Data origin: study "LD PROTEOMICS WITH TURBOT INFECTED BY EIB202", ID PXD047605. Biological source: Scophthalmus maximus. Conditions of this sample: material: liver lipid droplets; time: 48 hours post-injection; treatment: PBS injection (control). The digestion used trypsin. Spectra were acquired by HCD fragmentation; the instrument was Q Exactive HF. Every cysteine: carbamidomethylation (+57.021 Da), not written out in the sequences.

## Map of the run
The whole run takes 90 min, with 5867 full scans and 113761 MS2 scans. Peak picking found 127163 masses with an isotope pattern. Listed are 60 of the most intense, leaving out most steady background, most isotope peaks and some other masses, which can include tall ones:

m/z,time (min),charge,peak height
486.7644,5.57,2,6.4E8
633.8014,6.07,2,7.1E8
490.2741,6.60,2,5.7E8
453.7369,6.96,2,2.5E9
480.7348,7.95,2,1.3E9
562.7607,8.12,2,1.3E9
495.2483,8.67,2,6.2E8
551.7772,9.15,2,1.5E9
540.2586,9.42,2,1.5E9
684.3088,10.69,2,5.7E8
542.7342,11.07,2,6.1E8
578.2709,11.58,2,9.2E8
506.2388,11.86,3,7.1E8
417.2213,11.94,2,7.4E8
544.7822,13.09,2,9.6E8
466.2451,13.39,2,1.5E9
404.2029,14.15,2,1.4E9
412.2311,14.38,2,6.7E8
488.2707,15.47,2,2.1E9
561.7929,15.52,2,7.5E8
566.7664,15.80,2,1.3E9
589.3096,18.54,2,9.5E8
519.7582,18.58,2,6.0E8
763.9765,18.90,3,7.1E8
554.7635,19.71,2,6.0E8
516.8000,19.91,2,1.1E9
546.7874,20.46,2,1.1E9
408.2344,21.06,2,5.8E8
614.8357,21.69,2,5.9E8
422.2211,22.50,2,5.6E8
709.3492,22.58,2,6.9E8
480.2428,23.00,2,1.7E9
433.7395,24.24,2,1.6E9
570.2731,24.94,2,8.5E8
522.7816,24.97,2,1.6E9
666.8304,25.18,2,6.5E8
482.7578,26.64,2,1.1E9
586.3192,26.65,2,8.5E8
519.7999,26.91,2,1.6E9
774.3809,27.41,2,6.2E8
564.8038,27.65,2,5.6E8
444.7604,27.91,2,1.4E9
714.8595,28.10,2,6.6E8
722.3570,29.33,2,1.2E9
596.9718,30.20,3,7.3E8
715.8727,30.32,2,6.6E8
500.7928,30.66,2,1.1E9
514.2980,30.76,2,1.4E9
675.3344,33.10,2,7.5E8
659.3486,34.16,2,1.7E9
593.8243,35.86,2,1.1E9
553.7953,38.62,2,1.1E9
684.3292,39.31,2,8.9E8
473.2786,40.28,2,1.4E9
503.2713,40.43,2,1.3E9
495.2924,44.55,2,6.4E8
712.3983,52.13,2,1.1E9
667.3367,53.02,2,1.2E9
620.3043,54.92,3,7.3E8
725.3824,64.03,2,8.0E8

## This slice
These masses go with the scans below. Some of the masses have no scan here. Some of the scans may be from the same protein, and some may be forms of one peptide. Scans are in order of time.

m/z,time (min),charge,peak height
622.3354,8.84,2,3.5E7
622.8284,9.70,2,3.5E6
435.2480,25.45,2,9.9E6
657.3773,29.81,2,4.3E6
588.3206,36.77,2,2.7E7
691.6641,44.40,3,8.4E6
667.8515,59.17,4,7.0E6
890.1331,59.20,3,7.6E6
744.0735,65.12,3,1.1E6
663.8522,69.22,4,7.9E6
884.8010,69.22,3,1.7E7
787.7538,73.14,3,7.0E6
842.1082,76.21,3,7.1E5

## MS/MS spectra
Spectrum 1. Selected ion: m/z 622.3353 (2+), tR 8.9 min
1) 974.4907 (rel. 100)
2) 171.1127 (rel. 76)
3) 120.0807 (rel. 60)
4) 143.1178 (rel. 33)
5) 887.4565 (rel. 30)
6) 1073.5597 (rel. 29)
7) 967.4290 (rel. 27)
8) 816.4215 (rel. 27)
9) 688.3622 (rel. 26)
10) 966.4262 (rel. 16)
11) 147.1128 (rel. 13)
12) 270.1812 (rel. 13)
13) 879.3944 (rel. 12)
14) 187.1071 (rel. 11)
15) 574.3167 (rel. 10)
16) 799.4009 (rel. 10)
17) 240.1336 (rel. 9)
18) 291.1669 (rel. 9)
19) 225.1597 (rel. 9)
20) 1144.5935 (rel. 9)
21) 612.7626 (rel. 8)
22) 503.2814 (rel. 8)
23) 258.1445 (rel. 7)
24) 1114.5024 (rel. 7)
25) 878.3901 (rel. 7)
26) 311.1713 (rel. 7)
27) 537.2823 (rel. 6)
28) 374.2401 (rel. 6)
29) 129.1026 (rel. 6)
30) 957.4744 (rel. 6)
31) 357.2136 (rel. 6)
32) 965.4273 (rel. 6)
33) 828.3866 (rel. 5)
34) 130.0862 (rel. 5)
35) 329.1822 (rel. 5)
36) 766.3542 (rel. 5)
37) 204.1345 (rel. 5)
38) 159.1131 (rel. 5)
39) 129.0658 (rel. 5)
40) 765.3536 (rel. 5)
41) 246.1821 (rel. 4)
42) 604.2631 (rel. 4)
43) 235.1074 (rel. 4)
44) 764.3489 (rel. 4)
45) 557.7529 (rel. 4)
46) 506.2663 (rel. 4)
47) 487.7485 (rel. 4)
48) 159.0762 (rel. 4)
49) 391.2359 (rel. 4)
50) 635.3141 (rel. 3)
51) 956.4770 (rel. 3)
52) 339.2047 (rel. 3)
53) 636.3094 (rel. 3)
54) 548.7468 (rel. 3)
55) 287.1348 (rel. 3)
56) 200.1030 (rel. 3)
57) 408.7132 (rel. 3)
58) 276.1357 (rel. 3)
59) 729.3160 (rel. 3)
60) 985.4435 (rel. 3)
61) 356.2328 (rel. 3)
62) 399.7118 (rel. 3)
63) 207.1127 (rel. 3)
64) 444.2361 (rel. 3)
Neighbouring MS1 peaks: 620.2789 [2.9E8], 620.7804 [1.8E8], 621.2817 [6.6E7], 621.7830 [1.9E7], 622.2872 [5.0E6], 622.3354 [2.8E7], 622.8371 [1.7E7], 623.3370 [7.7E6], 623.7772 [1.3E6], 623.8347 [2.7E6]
Peptide: VAVSAQNAEQVK
How sure: 0.99
Lower-ranked matches: none close
From: AB hydrolase-1 domain-containing protein (si:ch211-117n7.7, A0A8D3AQU7)
Annotated peaks: 129.1026 -> y1-18, 130.0862 -> y1-17, 143.1178 -> a2, 147.1128 -> y1, 159.0762 -> internal SA, 159.1131 -> internal VS-28, 171.1127 -> b2, 187.1071 -> internal VS, 200.1030 -> internal AQ, 240.1336 -> internal AVS-18, 246.1821 -> y2, 258.1445 -> internal AVS, 270.1812 -> b3, 287.1348 -> internal SAQ, 329.1822 -> internal AVSA, 339.2047 -> b4-18, 357.2136 -> b4, 374.2401 -> y3, 399.7118 -> y7-18^2, 408.7132 -> y7^2, 444.2361 -> y8^2, 487.7485 -> y9^2, 503.2814 -> y4, 537.2823 -> y10^2, 574.3167 -> y5, 688.3622 -> y6, 799.4009 -> y7-17, 816.4215 -> y7, 887.4565 -> y8, 956.4770 -> y9-18, 974.4907 -> y9, 1073.5597 -> y10, 1144.5935 -> y11

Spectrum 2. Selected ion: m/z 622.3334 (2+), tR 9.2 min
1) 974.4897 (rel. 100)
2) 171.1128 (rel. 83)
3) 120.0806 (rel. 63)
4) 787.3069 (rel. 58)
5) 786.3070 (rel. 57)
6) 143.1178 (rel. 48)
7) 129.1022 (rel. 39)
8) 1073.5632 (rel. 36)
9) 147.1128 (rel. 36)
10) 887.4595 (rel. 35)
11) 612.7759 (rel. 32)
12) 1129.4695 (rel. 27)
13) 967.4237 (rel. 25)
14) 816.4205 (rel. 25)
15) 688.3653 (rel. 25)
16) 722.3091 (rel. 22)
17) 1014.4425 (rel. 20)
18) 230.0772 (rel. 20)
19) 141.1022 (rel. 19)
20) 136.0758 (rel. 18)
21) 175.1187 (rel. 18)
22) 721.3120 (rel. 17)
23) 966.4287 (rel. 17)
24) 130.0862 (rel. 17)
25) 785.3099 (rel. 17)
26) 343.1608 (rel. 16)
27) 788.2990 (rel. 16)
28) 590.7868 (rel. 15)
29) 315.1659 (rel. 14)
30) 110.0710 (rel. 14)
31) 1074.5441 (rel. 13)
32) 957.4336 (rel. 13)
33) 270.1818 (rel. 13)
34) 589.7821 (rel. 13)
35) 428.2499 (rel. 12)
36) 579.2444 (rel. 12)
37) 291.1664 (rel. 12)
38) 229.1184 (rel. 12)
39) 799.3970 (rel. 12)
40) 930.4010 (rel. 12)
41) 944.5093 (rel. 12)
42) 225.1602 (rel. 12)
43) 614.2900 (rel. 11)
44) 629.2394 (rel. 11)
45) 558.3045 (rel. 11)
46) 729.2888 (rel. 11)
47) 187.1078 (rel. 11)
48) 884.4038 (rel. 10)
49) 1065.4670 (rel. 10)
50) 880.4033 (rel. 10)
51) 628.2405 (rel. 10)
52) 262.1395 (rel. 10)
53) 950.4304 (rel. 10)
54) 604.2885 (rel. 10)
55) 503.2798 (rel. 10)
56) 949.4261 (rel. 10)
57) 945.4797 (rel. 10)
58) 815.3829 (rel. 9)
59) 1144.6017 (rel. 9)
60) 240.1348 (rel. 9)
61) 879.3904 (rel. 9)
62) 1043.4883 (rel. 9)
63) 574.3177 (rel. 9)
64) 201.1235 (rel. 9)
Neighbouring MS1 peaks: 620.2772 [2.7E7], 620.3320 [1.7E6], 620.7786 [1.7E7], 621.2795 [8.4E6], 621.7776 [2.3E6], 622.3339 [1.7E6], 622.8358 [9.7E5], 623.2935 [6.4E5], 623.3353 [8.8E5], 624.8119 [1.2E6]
The same precursor as scan 1 and at about the same time. Recurring here: that scan's y4, y5, y6, y7, y8, y9, y10 and y11.
Peptide: VAVSAQNAEQVK
How sure: 0.99
Lower-ranked matches: none close
From: AB hydrolase-1 domain-containing protein (si:ch211-117n7.7, A0A8D3AQU7)
Annotated peaks: 129.1022 -> y1-18, 130.0862 -> y1-17, 143.1178 -> a2, 147.1128 -> y1, 171.1128 -> b2, 270.1818 -> b3, 428.2499 -> b5, 503.2798 -> y4, 574.3177 -> y5, 688.3653 -> y6, 799.3970 -> y7-17, 816.4205 -> y7, 887.4595 -> y8, 974.4897 -> y9, 1073.5632 -> y10, 1144.6017 -> y11

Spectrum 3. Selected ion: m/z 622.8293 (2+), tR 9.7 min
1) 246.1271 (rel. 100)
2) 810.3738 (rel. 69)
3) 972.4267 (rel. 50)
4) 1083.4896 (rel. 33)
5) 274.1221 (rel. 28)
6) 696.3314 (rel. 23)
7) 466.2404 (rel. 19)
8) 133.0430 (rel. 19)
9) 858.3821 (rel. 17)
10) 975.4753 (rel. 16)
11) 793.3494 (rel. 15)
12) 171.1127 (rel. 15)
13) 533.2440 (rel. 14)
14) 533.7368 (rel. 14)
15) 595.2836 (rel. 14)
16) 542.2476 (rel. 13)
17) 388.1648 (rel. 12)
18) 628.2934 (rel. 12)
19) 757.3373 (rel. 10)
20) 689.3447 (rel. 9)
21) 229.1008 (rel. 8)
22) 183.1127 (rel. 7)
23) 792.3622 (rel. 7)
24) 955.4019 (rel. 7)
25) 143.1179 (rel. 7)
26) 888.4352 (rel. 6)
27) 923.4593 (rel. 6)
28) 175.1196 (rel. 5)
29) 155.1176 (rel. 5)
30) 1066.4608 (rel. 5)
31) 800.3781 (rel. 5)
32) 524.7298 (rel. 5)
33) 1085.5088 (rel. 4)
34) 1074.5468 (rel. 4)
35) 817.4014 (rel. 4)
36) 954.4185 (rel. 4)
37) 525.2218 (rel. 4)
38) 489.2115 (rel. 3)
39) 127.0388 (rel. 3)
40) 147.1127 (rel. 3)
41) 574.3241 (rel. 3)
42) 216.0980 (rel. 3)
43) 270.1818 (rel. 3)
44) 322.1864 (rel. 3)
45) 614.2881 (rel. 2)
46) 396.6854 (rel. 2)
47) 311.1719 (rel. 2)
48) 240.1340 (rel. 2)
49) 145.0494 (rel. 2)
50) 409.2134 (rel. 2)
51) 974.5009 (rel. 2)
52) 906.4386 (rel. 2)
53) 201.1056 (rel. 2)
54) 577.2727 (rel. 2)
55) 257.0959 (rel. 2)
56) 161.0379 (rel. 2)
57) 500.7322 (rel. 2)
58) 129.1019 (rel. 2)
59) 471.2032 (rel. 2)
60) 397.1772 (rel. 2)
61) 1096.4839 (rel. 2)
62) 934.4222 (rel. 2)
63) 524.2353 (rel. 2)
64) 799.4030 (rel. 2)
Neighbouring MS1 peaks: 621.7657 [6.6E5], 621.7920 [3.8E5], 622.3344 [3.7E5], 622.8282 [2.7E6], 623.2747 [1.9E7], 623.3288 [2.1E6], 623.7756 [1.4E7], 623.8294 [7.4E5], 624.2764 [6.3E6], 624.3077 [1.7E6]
Against scan 1, the neutral mass is about 0.99 Da heavier. Shared peaks include scan 1's b2, b3, y1 and y5. Shifted by that mass, divided by the ion's charge: that scan's y6 to 689.3447, y7 to 817.4014, y7^2 to 409.2134, y8 to 888.4352, y9 to 975.4753.
Peptide: VAVSAQN[+0.9840]AEQVK
How sure: 0.90
Lower-ranked matches: none close
From: AB hydrolase-1 domain-containing protein (si:ch211-117n7.7, A0A8D3AQU7)
Annotated peaks: 129.1019 -> y1-18, 143.1179 -> a2, 147.1127 -> y1, 171.1127 -> b2, 270.1818 -> b3, 409.2134 -> y7^2, 574.3241 -> y5, 689.3447 -> y6, 799.4030 -> y7-18, 800.3781 -> y7-17, 817.4014 -> y7, 888.4352 -> y8, 975.4753 -> y9, 1074.5468 -> y10

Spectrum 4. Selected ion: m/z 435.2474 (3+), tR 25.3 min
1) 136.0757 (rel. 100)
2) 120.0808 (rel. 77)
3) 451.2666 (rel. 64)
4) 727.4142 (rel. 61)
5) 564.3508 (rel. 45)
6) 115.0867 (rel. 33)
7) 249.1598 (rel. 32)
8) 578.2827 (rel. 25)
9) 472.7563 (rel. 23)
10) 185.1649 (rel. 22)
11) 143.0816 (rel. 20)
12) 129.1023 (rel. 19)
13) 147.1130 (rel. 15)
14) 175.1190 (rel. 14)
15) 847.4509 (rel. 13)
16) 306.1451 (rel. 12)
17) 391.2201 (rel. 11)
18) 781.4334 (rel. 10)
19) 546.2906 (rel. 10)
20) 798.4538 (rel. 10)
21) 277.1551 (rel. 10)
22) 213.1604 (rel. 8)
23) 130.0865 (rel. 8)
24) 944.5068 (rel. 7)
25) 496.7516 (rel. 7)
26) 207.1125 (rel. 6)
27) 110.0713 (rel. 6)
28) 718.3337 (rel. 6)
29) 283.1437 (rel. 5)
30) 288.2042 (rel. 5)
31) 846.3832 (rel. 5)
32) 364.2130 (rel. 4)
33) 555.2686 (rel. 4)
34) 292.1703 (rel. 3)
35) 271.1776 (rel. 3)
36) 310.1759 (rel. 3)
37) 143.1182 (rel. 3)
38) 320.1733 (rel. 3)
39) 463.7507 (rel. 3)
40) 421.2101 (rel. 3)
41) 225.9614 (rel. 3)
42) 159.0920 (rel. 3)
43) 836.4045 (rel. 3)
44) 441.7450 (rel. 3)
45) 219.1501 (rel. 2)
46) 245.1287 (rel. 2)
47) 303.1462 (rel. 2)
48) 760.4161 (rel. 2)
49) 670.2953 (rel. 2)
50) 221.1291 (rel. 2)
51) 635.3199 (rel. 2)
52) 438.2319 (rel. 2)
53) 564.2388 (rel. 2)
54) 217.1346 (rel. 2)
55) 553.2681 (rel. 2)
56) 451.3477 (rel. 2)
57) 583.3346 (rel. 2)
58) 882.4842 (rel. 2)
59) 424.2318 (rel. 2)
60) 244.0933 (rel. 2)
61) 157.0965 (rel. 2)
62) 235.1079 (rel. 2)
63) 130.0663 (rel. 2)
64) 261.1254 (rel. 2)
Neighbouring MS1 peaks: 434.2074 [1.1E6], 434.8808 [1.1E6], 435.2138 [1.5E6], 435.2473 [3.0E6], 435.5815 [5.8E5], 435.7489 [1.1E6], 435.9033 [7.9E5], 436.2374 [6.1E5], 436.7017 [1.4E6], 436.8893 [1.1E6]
Peptide: LVFPSEENLKK
How sure: 0.99
Lower-ranked matches: none close
From: AB hydrolase-1 domain-containing protein (si:ch211-117n7.7, A0A8D3AQU7)
Annotated peaks: 120.0808 -> F immonium, 129.1023 -> y1-18, 130.0865 -> y1-17, 147.1130 -> y1, 185.1649 -> a2, 213.1604 -> b2, 424.2318 -> y7^2, 463.7507 -> y8-18^2, 472.7563 -> y8^2, 546.2906 -> y9^2, 760.4161 -> y6, 847.4509 -> y7, 944.5068 -> y8
Likely interfering peptide: AAYIYIR, charge 2, m/z 435.25; its peaks: 143.0816 -> b2, 175.1190 -> y1, 288.2042 -> y2, 306.1451 -> b3, 451.2666 -> y3, 564.3508 -> y4, 727.4142 -> y5, 798.4538 -> y6

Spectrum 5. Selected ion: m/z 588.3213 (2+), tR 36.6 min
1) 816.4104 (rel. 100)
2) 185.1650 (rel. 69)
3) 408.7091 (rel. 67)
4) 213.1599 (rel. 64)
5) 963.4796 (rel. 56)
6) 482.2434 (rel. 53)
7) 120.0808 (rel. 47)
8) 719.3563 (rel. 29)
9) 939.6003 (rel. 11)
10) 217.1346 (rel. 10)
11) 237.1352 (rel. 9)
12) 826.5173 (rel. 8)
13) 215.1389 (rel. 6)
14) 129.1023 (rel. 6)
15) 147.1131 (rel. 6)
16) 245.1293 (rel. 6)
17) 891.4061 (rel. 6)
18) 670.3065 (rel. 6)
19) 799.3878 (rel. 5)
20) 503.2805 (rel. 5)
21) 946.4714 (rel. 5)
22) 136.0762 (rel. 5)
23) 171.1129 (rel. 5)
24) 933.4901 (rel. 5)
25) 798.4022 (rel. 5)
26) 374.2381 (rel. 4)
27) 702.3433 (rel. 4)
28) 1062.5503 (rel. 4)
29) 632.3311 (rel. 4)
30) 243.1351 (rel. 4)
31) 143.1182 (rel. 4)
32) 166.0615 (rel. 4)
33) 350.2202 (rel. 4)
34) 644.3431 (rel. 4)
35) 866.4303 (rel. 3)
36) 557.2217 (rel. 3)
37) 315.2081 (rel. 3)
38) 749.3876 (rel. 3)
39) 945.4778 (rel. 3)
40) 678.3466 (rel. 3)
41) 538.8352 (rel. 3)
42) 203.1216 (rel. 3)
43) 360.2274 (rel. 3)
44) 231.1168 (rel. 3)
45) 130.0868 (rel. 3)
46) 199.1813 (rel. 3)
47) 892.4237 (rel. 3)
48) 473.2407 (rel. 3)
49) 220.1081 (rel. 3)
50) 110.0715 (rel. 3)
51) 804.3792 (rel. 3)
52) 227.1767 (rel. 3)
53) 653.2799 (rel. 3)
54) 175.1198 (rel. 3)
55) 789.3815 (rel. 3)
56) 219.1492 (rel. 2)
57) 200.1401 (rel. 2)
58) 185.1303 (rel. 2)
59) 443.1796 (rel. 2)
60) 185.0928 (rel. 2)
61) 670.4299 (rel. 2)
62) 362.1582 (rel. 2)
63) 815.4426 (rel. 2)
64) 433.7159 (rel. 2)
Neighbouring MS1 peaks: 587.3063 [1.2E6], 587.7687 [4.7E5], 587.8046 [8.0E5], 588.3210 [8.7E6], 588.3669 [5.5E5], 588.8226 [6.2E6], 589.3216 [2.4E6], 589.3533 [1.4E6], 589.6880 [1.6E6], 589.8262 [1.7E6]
Compared with scan 4, the neutral mass is about 128.09 Da lighter. The peaks in common include scan 4's b2 and y1. Shifted by that mass, divided by the ion's charge: scan 4's y6 to 632.3311 (y5 here), y7 to 719.3563 (y6 here), y8 to 816.4104 (y7 here), y8^2 to 408.7091 (y7^2 here), y9^2 to 482.2434 (y8^2 here).
Peptide: LVFPSEENLK
How sure: 0.99
Lower-ranked matches: none close
From: AB hydrolase-1 domain-containing protein (si:ch211-117n7.7, A0A8D3AQU7)
Annotated peaks: 120.0808 -> F immonium, 129.1023 -> y1-18, 130.0868 -> y1-17, 147.1131 -> y1, 185.0928 -> internal PS, 185.1650 -> a2, 213.1599 -> b2, 217.1346 -> internal FP-28, 245.1293 -> internal FP, 360.2274 -> b3, 374.2381 -> y3, 408.7091 -> y7^2, 443.1796 -> internal PSEE, 473.2407 -> y8-18^2, 482.2434 -> y8^2, 503.2805 -> y4, 557.2217 -> internal PSEEN, 632.3311 -> y5, 670.3065 -> internal PSEENL, 719.3563 -> y6, 798.4022 -> y7-18, 799.3878 -> y7-17, 816.4104 -> y7, 945.4778 -> y8-18, 963.4796 -> y8, 1062.5503 -> y9

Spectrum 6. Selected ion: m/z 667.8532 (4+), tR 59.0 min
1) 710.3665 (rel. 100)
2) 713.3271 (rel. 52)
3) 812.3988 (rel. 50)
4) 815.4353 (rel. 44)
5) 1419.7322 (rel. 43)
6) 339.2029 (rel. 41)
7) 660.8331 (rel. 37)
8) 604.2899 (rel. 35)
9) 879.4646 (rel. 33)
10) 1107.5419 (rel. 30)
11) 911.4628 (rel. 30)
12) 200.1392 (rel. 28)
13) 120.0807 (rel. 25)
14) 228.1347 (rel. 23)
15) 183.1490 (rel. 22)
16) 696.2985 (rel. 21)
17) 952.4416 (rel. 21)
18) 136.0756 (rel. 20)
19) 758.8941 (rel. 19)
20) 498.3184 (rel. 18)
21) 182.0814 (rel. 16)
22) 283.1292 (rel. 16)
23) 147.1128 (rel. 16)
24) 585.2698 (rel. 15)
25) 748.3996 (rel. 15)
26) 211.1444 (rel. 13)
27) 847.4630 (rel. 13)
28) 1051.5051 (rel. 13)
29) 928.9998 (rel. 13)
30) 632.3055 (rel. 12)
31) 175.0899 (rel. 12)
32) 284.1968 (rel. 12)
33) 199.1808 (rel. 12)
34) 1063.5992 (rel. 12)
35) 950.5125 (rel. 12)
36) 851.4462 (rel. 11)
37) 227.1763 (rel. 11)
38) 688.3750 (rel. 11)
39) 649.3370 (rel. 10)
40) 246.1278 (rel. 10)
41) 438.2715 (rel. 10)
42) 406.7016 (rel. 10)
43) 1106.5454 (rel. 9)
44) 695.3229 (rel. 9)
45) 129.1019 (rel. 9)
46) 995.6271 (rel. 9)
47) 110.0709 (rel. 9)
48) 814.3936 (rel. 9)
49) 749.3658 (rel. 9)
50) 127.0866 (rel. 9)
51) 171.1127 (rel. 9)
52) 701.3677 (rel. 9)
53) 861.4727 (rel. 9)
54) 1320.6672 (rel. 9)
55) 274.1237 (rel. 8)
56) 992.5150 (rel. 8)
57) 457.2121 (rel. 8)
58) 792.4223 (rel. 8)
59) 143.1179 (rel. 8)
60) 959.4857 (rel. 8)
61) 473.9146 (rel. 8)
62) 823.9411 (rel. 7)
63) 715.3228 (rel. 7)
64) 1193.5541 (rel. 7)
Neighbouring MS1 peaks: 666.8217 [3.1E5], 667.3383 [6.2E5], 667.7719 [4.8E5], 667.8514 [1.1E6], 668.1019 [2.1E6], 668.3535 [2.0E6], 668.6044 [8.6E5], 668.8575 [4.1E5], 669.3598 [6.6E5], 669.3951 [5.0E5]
Peptide: ILFLHSEDDHLVPIQVVQQM[+15.9949]YK
How sure: 0.99
Lower-ranked matches: none close
From: AB hydrolase-1 domain-containing protein (si:ch211-117n7.7, A0A8D3AQU7)
Annotated peaks: 110.0709 -> H immonium, 120.0807 -> F immonium, 129.1019 -> y1-18, 136.0756 -> Y immonium, 147.1128 -> y1, 183.1490 -> internal PI-28, 199.1808 -> a2, 200.1392 -> internal QV-28, 211.1444 -> internal PI, 227.1763 -> b2, 228.1347 -> internal QV, 339.2029 -> internal PIQ, 406.7016 -> y6^2, 438.2715 -> internal VPIQ, 457.2121 -> y3, 473.9146 -> b12^3, 585.2698 -> y4, 604.2899 -> b10^2, 660.8331 -> b11^2, 696.2985 -> y5-17, 701.3677 -> b12-18^2, 710.3665 -> b12^2, 713.3271 -> y5, 748.3996 -> y6-64, 758.8941 -> b13^2, 812.3988 -> y6, 815.4353 -> b14^2, 847.4630 -> y7-64, 879.4646 -> b15^2, 911.4628 -> y7, 928.9998 -> b16^2, 1320.6672 -> b11, 1419.7322 -> b12

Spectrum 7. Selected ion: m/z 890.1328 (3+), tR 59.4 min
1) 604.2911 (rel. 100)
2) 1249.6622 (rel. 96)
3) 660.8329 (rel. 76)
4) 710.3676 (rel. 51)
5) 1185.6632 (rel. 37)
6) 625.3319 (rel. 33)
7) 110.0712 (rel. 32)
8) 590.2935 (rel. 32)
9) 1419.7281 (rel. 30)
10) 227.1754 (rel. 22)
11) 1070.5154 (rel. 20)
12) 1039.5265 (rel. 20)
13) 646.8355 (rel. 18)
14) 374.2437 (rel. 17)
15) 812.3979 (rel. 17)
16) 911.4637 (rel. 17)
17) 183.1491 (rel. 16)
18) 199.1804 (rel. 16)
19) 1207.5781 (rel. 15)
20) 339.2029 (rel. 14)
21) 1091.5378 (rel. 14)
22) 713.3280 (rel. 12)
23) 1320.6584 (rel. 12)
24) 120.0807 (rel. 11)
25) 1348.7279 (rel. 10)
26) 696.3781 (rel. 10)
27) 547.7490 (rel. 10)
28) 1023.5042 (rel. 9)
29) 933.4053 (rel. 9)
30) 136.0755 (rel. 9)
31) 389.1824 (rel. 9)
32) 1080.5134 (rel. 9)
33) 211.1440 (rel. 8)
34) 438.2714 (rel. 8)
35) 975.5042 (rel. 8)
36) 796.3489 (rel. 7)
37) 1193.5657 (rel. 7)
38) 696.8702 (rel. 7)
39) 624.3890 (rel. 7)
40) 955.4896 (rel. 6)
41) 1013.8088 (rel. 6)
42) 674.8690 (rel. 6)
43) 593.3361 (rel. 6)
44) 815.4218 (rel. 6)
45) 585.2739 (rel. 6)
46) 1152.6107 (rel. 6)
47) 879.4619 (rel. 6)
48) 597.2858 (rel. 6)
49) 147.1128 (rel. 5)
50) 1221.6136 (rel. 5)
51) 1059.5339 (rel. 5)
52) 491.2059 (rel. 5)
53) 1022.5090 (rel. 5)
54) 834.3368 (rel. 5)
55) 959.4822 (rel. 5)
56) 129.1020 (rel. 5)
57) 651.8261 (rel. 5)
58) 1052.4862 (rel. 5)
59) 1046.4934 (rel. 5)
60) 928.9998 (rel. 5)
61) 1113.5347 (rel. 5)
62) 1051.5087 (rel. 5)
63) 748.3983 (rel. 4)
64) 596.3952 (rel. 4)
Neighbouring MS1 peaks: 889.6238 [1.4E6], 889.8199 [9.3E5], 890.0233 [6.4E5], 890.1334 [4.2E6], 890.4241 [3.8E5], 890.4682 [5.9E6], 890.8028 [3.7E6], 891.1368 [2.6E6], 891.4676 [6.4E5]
Same neutral mass as scan 6, in a different charge state and at about the same time. The peaks in common include scan 6's b12^2, b15^2, b16^2, y1, y4, y5, y6 and y7.
Peptide: ILFLHSEDDHLVPIQVVQQM[+15.9949]YK
How sure: 0.99
Lower-ranked matches: none close
From: AB hydrolase-1 domain-containing protein (si:ch211-117n7.7, A0A8D3AQU7)
Annotated peaks: 110.0712 -> H immonium, 120.0807 -> F immonium, 129.1020 -> y1-18, 136.0755 -> Y immonium, 147.1128 -> y1, 183.1491 -> internal PI-28, 199.1804 -> a2, 211.1440 -> internal PI, 227.1754 -> b2, 339.2029 -> internal PIQ, 374.2437 -> b3, 438.2714 -> internal VPIQ, 585.2739 -> y4, 593.3361 -> y10-64^2, 596.3952 -> a5, 604.2911 -> b10^2, 624.3890 -> b5, 625.3319 -> y10^2, 651.8261 -> b11-18^2, 660.8329 -> b11^2, 674.8690 -> y11^2, 710.3676 -> b12^2, 713.3280 -> y5, 748.3983 -> y6-64, 812.3979 -> y6, 879.4619 -> b15^2, 911.4637 -> y7, 928.9998 -> b16^2, 955.4896 -> b8, 1039.5265 -> y8, 1059.5339 -> y18-64^2, 1070.5154 -> b9, 1091.5378 -> y18^2, 1152.6107 -> y9, 1185.6632 -> y10-64, 1207.5781 -> b10, 1221.6136 -> y20^2, 1249.6622 -> y10, 1320.6584 -> b11, 1348.7279 -> y11, 1419.7281 -> b12

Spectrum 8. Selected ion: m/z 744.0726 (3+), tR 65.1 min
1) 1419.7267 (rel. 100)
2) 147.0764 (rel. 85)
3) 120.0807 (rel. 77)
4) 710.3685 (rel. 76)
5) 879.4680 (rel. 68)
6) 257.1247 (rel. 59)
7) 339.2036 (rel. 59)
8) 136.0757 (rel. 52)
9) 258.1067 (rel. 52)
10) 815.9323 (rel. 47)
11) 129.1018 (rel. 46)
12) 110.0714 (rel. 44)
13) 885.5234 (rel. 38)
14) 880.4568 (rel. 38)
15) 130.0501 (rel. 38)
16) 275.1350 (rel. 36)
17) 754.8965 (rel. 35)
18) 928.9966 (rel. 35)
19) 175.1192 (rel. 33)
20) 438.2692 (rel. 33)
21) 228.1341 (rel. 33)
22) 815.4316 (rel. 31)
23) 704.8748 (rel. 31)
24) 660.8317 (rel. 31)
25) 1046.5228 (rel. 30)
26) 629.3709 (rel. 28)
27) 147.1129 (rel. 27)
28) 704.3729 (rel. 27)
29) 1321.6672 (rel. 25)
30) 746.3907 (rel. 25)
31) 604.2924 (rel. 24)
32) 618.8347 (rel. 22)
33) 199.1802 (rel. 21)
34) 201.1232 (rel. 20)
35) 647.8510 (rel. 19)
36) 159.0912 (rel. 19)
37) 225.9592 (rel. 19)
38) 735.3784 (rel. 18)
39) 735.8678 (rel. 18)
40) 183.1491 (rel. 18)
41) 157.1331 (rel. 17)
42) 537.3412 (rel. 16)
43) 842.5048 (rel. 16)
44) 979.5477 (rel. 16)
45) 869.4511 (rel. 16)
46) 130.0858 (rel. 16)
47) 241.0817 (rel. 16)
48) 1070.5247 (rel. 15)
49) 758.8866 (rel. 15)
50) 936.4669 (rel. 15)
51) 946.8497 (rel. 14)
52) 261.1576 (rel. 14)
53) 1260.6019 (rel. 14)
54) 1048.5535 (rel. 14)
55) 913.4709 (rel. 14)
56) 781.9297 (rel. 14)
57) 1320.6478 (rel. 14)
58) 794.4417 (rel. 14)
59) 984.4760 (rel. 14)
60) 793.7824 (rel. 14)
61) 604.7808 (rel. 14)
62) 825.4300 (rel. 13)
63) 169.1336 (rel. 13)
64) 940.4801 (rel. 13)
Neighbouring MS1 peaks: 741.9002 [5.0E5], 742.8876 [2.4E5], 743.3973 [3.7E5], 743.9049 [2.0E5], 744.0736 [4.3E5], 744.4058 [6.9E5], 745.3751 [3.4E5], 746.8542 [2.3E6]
Compared with scan 7, the neutral mass is about 438.18 Da lighter. Shared peaks include that scan's b9, b10^2, b11, b11^2, b12, b12^2, b15^2 and b16^2.
Peptide: ILFLHSEDDHLVPIQVVQQ
How sure: 0.90
Lower-ranked matches: none close
From: AB hydrolase-1 domain-containing protein (si:ch211-117n7.7, A0A8D3AQU7)
Annotated peaks: 110.0714 -> H immonium, 120.0807 -> F immonium, 130.0501 -> y1-17, 147.0764 -> y1, 199.1802 -> a2, 228.1341 -> internal QV, 257.1247 -> y2-18, 258.1067 -> y2-17, 261.1576 -> internal LF, 275.1350 -> y2, 339.2036 -> internal PIQ, 438.2692 -> internal VPIQ, 537.3412 -> internal PIQVV, 604.2924 -> b10^2, 660.8317 -> b11^2, 710.3685 -> b12^2, 758.8866 -> b13^2, 794.4417 -> y7-17, 815.4316 -> b14^2, 815.9323 -> b14^2 M+1, 879.4680 -> b15^2, 928.9966 -> b16^2, 1070.5247 -> b9, 1320.6478 -> b11, 1419.7267 -> b12

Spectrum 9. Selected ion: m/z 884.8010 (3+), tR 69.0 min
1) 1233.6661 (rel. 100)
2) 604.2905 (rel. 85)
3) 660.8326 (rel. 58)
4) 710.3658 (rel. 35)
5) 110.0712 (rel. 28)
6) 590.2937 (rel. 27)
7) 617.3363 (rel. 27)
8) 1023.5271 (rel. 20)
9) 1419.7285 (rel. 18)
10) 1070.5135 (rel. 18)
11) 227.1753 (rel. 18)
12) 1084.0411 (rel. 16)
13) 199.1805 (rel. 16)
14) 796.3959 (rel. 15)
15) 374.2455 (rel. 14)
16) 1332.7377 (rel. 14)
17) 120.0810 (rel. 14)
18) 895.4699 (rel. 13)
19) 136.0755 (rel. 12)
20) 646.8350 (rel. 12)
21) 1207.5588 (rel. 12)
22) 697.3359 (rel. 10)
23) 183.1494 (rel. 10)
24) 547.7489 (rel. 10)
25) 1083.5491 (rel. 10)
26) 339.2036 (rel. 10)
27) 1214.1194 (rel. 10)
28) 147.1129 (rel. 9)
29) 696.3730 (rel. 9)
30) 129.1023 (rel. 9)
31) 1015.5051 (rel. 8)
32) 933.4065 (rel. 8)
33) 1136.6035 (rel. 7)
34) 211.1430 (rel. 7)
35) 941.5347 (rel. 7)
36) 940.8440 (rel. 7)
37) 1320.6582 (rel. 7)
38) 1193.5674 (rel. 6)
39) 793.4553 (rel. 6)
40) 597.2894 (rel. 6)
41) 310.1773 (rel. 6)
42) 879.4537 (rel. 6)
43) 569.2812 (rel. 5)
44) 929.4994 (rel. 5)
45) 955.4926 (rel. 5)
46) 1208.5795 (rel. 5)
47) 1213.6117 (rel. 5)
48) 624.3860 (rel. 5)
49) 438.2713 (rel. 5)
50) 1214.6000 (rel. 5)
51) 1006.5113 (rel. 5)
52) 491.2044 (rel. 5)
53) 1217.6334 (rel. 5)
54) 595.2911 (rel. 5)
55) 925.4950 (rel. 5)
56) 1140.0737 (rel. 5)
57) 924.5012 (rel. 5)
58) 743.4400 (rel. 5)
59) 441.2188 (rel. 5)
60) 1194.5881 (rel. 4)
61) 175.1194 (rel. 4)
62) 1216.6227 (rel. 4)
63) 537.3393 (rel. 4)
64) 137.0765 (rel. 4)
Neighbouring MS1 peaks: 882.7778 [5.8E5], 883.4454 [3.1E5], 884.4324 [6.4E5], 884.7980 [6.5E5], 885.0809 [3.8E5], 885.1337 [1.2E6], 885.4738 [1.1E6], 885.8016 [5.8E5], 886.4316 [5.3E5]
Against scan 7, this peptide measures about 16.00 Da lighter. Recurring here: that scan's b8, b9, b10^2, b11, b11^2, b12, b12^2 and y1. Shifted by that mass: scan 7's y4 to 569.2812, y5 to 697.3359, y6 to 796.3959, y7 to 895.4699, y8 to 1023.5271.
Peptide: ILFLHSEDDHLVPIQVVQQMYK
How sure: 0.99
Lower-ranked matches: none close
From: AB hydrolase-1 domain-containing protein (si:ch211-117n7.7, A0A8D3AQU7)
Annotated peaks: 110.0712 -> H immonium, 120.0810 -> F immonium, 129.1023 -> y1-18, 136.0755 -> Y immonium, 147.1129 -> y1, 183.1494 -> internal PI-28, 199.1805 -> a2, 211.1430 -> internal PI, 227.1753 -> b2, 310.1773 -> y2, 339.2036 -> internal PIQ, 374.2455 -> b3, 438.2713 -> internal VPIQ, 441.2188 -> y3, 537.3393 -> internal PIQVV, 569.2812 -> y4, 595.2911 -> b10-18^2, 604.2905 -> b10^2, 617.3363 -> y10^2, 624.3860 -> b5, 660.8326 -> b11^2, 697.3359 -> y5, 710.3658 -> b12^2, 796.3959 -> y6, 895.4699 -> y7, 955.4926 -> b8, 1006.5113 -> y8-17, 1023.5271 -> y8, 1070.5135 -> b9, 1136.6035 -> y9, 1140.0737 -> y19^2, 1213.6117 -> y20^2, 1214.1194 -> y20^2 M+1, 1233.6661 -> y10, 1320.6582 -> b11, 1332.7377 -> y11, 1419.7285 -> b12

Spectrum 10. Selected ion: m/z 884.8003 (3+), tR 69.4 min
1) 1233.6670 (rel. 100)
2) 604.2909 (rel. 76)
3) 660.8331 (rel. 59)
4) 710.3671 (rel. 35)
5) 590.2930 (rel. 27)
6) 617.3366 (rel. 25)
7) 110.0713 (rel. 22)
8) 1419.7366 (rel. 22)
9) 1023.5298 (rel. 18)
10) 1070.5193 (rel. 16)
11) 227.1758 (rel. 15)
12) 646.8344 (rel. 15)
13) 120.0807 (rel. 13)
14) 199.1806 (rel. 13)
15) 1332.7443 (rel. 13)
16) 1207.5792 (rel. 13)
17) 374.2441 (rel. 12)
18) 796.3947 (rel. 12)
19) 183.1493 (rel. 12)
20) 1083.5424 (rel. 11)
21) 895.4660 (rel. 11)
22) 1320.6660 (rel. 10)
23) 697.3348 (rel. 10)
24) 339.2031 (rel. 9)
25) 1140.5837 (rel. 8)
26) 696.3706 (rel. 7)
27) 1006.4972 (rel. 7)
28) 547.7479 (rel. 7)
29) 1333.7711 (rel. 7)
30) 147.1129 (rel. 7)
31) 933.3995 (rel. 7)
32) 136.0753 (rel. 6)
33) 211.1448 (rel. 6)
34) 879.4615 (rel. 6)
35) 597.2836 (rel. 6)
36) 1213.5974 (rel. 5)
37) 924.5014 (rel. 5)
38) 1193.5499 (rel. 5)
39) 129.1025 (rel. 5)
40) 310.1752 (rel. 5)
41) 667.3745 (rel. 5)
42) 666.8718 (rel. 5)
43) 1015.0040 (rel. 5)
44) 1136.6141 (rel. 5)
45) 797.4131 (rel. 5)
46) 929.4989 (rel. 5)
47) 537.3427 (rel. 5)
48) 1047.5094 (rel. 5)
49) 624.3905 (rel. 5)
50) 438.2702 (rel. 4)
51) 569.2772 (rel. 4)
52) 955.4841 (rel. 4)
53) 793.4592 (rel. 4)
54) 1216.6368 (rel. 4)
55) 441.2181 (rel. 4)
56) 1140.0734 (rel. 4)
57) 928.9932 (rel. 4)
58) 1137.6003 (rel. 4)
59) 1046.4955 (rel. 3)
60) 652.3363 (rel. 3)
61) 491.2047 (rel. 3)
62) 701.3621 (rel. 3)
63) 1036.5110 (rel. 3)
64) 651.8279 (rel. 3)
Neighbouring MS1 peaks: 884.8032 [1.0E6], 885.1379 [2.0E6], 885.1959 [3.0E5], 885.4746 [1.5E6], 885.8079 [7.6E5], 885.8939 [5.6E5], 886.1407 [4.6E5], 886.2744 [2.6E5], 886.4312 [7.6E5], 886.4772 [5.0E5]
Same precursor as scan 9 and at about the same time. The peaks in common include scan 9's y7, y8, y9, y10, y10^2, y11, y19^2 and y20^2.
Peptide: ILFLHSEDDHLVPIQVVQQMYK
How sure: 0.99
Lower-ranked matches: none close
From: AB hydrolase-1 domain-containing protein (si:ch211-117n7.7, A0A8D3AQU7)
Annotated peaks: 110.0713 -> H immonium, 120.0807 -> F immonium, 129.1025 -> y1-18, 136.0753 -> Y immonium, 147.1129 -> y1, 183.1493 -> internal PI-28, 199.1806 -> a2, 211.1448 -> internal PI, 227.1758 -> b2, 310.1752 -> y2, 339.2031 -> internal PIQ, 374.2441 -> b3, 438.2702 -> internal VPIQ, 441.2181 -> y3, 537.3427 -> internal PIQVV, 569.2772 -> y4, 604.2909 -> b10^2, 617.3366 -> y10^2, 624.3905 -> b5, 651.8279 -> b11-18^2, 660.8331 -> b11^2, 666.8718 -> y11^2, 667.3745 -> y11^2 M+1, 697.3348 -> y5, 701.3621 -> b12-18^2, 710.3671 -> b12^2, 796.3947 -> y6, 879.4615 -> b15^2, 895.4660 -> y7, 928.9932 -> b16^2, 929.4989 -> b16^2 M+1, 955.4841 -> b8, 1006.4972 -> y8-17, 1015.0040 -> y17^2, 1023.5298 -> y8, 1070.5193 -> b9, 1083.5424 -> y18^2, 1136.6141 -> y9, 1140.0734 -> y19^2, 1140.5837 -> y19^2 M+1, 1207.5792 -> b10, 1213.5974 -> y20^2, 1216.6368 -> y10-17, 1233.6670 -> y10, 1320.6660 -> b11, 1332.7443 -> y11, 1419.7366 -> b12

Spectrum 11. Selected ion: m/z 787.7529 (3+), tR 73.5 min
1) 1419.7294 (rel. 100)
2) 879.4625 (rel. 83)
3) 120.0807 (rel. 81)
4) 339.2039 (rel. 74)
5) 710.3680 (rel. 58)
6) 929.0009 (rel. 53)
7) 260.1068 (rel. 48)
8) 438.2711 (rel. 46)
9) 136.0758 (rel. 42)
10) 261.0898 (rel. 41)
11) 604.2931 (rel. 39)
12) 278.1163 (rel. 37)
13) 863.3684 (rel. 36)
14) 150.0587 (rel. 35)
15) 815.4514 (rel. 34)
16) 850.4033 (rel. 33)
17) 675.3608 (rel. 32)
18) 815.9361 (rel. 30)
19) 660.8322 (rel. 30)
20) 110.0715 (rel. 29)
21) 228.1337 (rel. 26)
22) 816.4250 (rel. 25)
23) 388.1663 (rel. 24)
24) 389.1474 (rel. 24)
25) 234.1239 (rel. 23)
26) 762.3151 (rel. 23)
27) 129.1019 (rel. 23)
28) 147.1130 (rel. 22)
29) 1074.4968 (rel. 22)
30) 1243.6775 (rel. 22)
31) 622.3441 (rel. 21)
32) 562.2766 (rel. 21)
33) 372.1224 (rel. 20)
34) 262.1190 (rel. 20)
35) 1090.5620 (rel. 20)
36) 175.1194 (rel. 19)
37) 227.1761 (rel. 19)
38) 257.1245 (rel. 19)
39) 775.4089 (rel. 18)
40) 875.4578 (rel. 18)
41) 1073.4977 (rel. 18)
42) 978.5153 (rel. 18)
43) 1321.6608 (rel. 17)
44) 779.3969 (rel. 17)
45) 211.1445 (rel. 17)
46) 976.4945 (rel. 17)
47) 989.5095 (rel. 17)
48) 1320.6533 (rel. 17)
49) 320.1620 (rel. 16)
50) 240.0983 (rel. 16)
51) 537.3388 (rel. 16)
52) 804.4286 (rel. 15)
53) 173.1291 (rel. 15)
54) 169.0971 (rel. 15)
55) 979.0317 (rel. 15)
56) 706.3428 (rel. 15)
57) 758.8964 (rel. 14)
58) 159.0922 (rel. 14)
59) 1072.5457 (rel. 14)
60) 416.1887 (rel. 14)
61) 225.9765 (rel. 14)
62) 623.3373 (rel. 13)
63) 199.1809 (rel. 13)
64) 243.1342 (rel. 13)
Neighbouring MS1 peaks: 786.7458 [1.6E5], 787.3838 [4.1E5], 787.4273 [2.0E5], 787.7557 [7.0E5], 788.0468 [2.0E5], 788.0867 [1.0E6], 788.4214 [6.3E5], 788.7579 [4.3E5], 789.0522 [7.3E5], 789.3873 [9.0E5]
Against scan 8, the neutral mass is about 131.04 Da heavier. The peaks in common include that scan's b10^2, b11, b11^2, b12, b12^2, b13^2, b15^2 and b16^2. Shifted by that mass: scan 8's y1 to 278.1163 (y2 here).
Peptide: ILFLHSEDDHLVPIQVVQQM
How sure: 0.90
Lower-ranked matches: none close
From: AB hydrolase-1 domain-containing protein (si:ch211-117n7.7, A0A8D3AQU7)
Annotated peaks: 110.0715 -> H immonium, 120.0807 -> F immonium, 150.0587 -> y1, 199.1809 -> a2, 211.1445 -> internal PI, 227.1761 -> b2, 228.1337 -> internal QV, 257.1245 -> internal QQ, 260.1068 -> y2-18, 261.0898 -> y2-17, 278.1163 -> y2, 339.2039 -> internal PIQ, 388.1663 -> y3-18, 389.1474 -> y3-17, 438.2711 -> internal VPIQ, 537.3388 -> internal PIQVV, 604.2931 -> b10^2, 660.8322 -> b11^2, 710.3680 -> b12^2, 758.8964 -> b13^2, 879.4625 -> b15^2, 929.0009 -> b16^2, 1320.6533 -> b11, 1321.6608 -> b11 M+1, 1419.7294 -> b12

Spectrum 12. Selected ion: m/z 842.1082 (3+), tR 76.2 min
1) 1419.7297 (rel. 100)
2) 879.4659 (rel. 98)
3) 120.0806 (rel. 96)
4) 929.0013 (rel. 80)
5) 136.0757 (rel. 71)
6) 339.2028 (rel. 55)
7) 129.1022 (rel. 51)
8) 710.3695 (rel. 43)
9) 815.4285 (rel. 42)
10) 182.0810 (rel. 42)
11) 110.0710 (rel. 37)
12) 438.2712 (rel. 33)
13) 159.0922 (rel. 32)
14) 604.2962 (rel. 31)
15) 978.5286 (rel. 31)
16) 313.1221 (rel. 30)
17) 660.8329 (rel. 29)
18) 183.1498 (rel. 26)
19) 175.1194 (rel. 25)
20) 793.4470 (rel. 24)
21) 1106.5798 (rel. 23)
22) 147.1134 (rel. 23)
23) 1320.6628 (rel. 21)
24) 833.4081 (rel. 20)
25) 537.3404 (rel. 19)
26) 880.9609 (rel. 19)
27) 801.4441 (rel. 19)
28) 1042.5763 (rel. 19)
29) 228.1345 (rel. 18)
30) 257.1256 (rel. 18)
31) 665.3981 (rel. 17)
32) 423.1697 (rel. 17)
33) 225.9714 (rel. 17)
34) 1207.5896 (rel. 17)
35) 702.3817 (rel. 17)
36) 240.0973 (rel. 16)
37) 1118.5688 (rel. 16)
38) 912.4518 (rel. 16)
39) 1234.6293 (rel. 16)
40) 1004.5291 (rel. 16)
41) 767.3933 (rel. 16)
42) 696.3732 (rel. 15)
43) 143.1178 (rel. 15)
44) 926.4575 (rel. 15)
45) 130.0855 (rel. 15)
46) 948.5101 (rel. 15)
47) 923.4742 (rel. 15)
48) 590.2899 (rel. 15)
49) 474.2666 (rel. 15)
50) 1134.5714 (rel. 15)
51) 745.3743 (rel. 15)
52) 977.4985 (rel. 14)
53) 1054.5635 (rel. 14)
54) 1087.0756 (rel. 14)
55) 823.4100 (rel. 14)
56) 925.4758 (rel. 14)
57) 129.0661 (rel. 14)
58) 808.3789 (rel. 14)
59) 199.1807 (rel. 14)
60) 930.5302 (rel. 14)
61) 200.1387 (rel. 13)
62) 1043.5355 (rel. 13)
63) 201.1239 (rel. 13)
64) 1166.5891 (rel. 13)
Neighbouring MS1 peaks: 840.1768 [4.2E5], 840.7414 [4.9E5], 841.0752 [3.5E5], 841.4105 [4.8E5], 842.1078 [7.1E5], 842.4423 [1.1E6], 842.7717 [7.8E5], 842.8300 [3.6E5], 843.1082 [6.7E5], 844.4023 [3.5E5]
Relative to scan 10, the neutral mass is about 128.08 Da lighter. Recurring here: that scan's b10, b10^2, b11, b11^2, b12, b12^2, b15^2 and b16^2.
Peptide: ILFLHSEDDHLVPIQVVQQMY
How sure: 0.90
Lower-ranked matches: none close
From: AB hydrolase-1 domain-containing protein (si:ch211-117n7.7, A0A8D3AQU7)
Annotated peaks: 110.0710 -> H immonium, 120.0806 -> F immonium, 136.0757 -> Y immonium, 182.0810 -> y1, 199.1807 -> a2, 200.1387 -> internal QV-28, 228.1345 -> internal QV, 257.1256 -> internal QQ, 313.1221 -> y2, 339.2028 -> internal PIQ, 423.1697 -> y3-18, 438.2712 -> internal VPIQ, 537.3404 -> internal PIQVV, 604.2962 -> b10^2, 660.8329 -> b11^2, 665.3981 -> internal PIQVVQ, 710.3695 -> b12^2, 815.4285 -> b14^2, 879.4659 -> b15^2, 929.0013 -> b16^2, 978.5286 -> b17^2, 1042.5763 -> b18^2, 1106.5798 -> b19^2, 1207.5896 -> b10, 1320.6628 -> b11, 1419.7297 -> b12

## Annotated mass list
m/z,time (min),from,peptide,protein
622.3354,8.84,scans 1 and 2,VAVSAQNAEQVK,si:ch211-117n7.7
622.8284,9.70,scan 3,VAVSAQN[+0.9840]AEQVK,si:ch211-117n7.7
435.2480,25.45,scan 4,LVFPSEENLKK,si:ch211-117n7.7
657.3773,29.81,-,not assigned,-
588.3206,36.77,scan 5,LVFPSEENLK,si:ch211-117n7.7
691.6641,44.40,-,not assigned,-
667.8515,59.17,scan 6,ILFLHSEDDHLVPIQVVQQM[+15.9949]YK,si:ch211-117n7.7
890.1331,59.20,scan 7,ILFLHSEDDHLVPIQVVQQM[+15.9949]YK,si:ch211-117n7.7
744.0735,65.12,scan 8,ILFLHSEDDHLVPIQVVQQ,si:ch211-117n7.7
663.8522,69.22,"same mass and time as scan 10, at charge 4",ILFLHSEDDHLVPIQVVQQMYK,si:ch211-117n7.7
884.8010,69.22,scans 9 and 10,ILFLHSEDDHLVPIQVVQQMYK,si:ch211-117n7.7
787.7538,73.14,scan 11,ILFLHSEDDHLVPIQVVQQM,si:ch211-117n7.7
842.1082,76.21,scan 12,ILFLHSEDDHLVPIQVVQQMY,si:ch211-117n7.7

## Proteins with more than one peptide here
- Scans 1, 2, 3, 4, 5, 6, 7, 8, 9, 10, 11 and 12: 7 peptides of AB hydrolase-1 domain-containing protein (si:ch211-117n7.7, A0A8D3AQU7). These scans cover residues 274-284 and 289-322 of its 358 residues.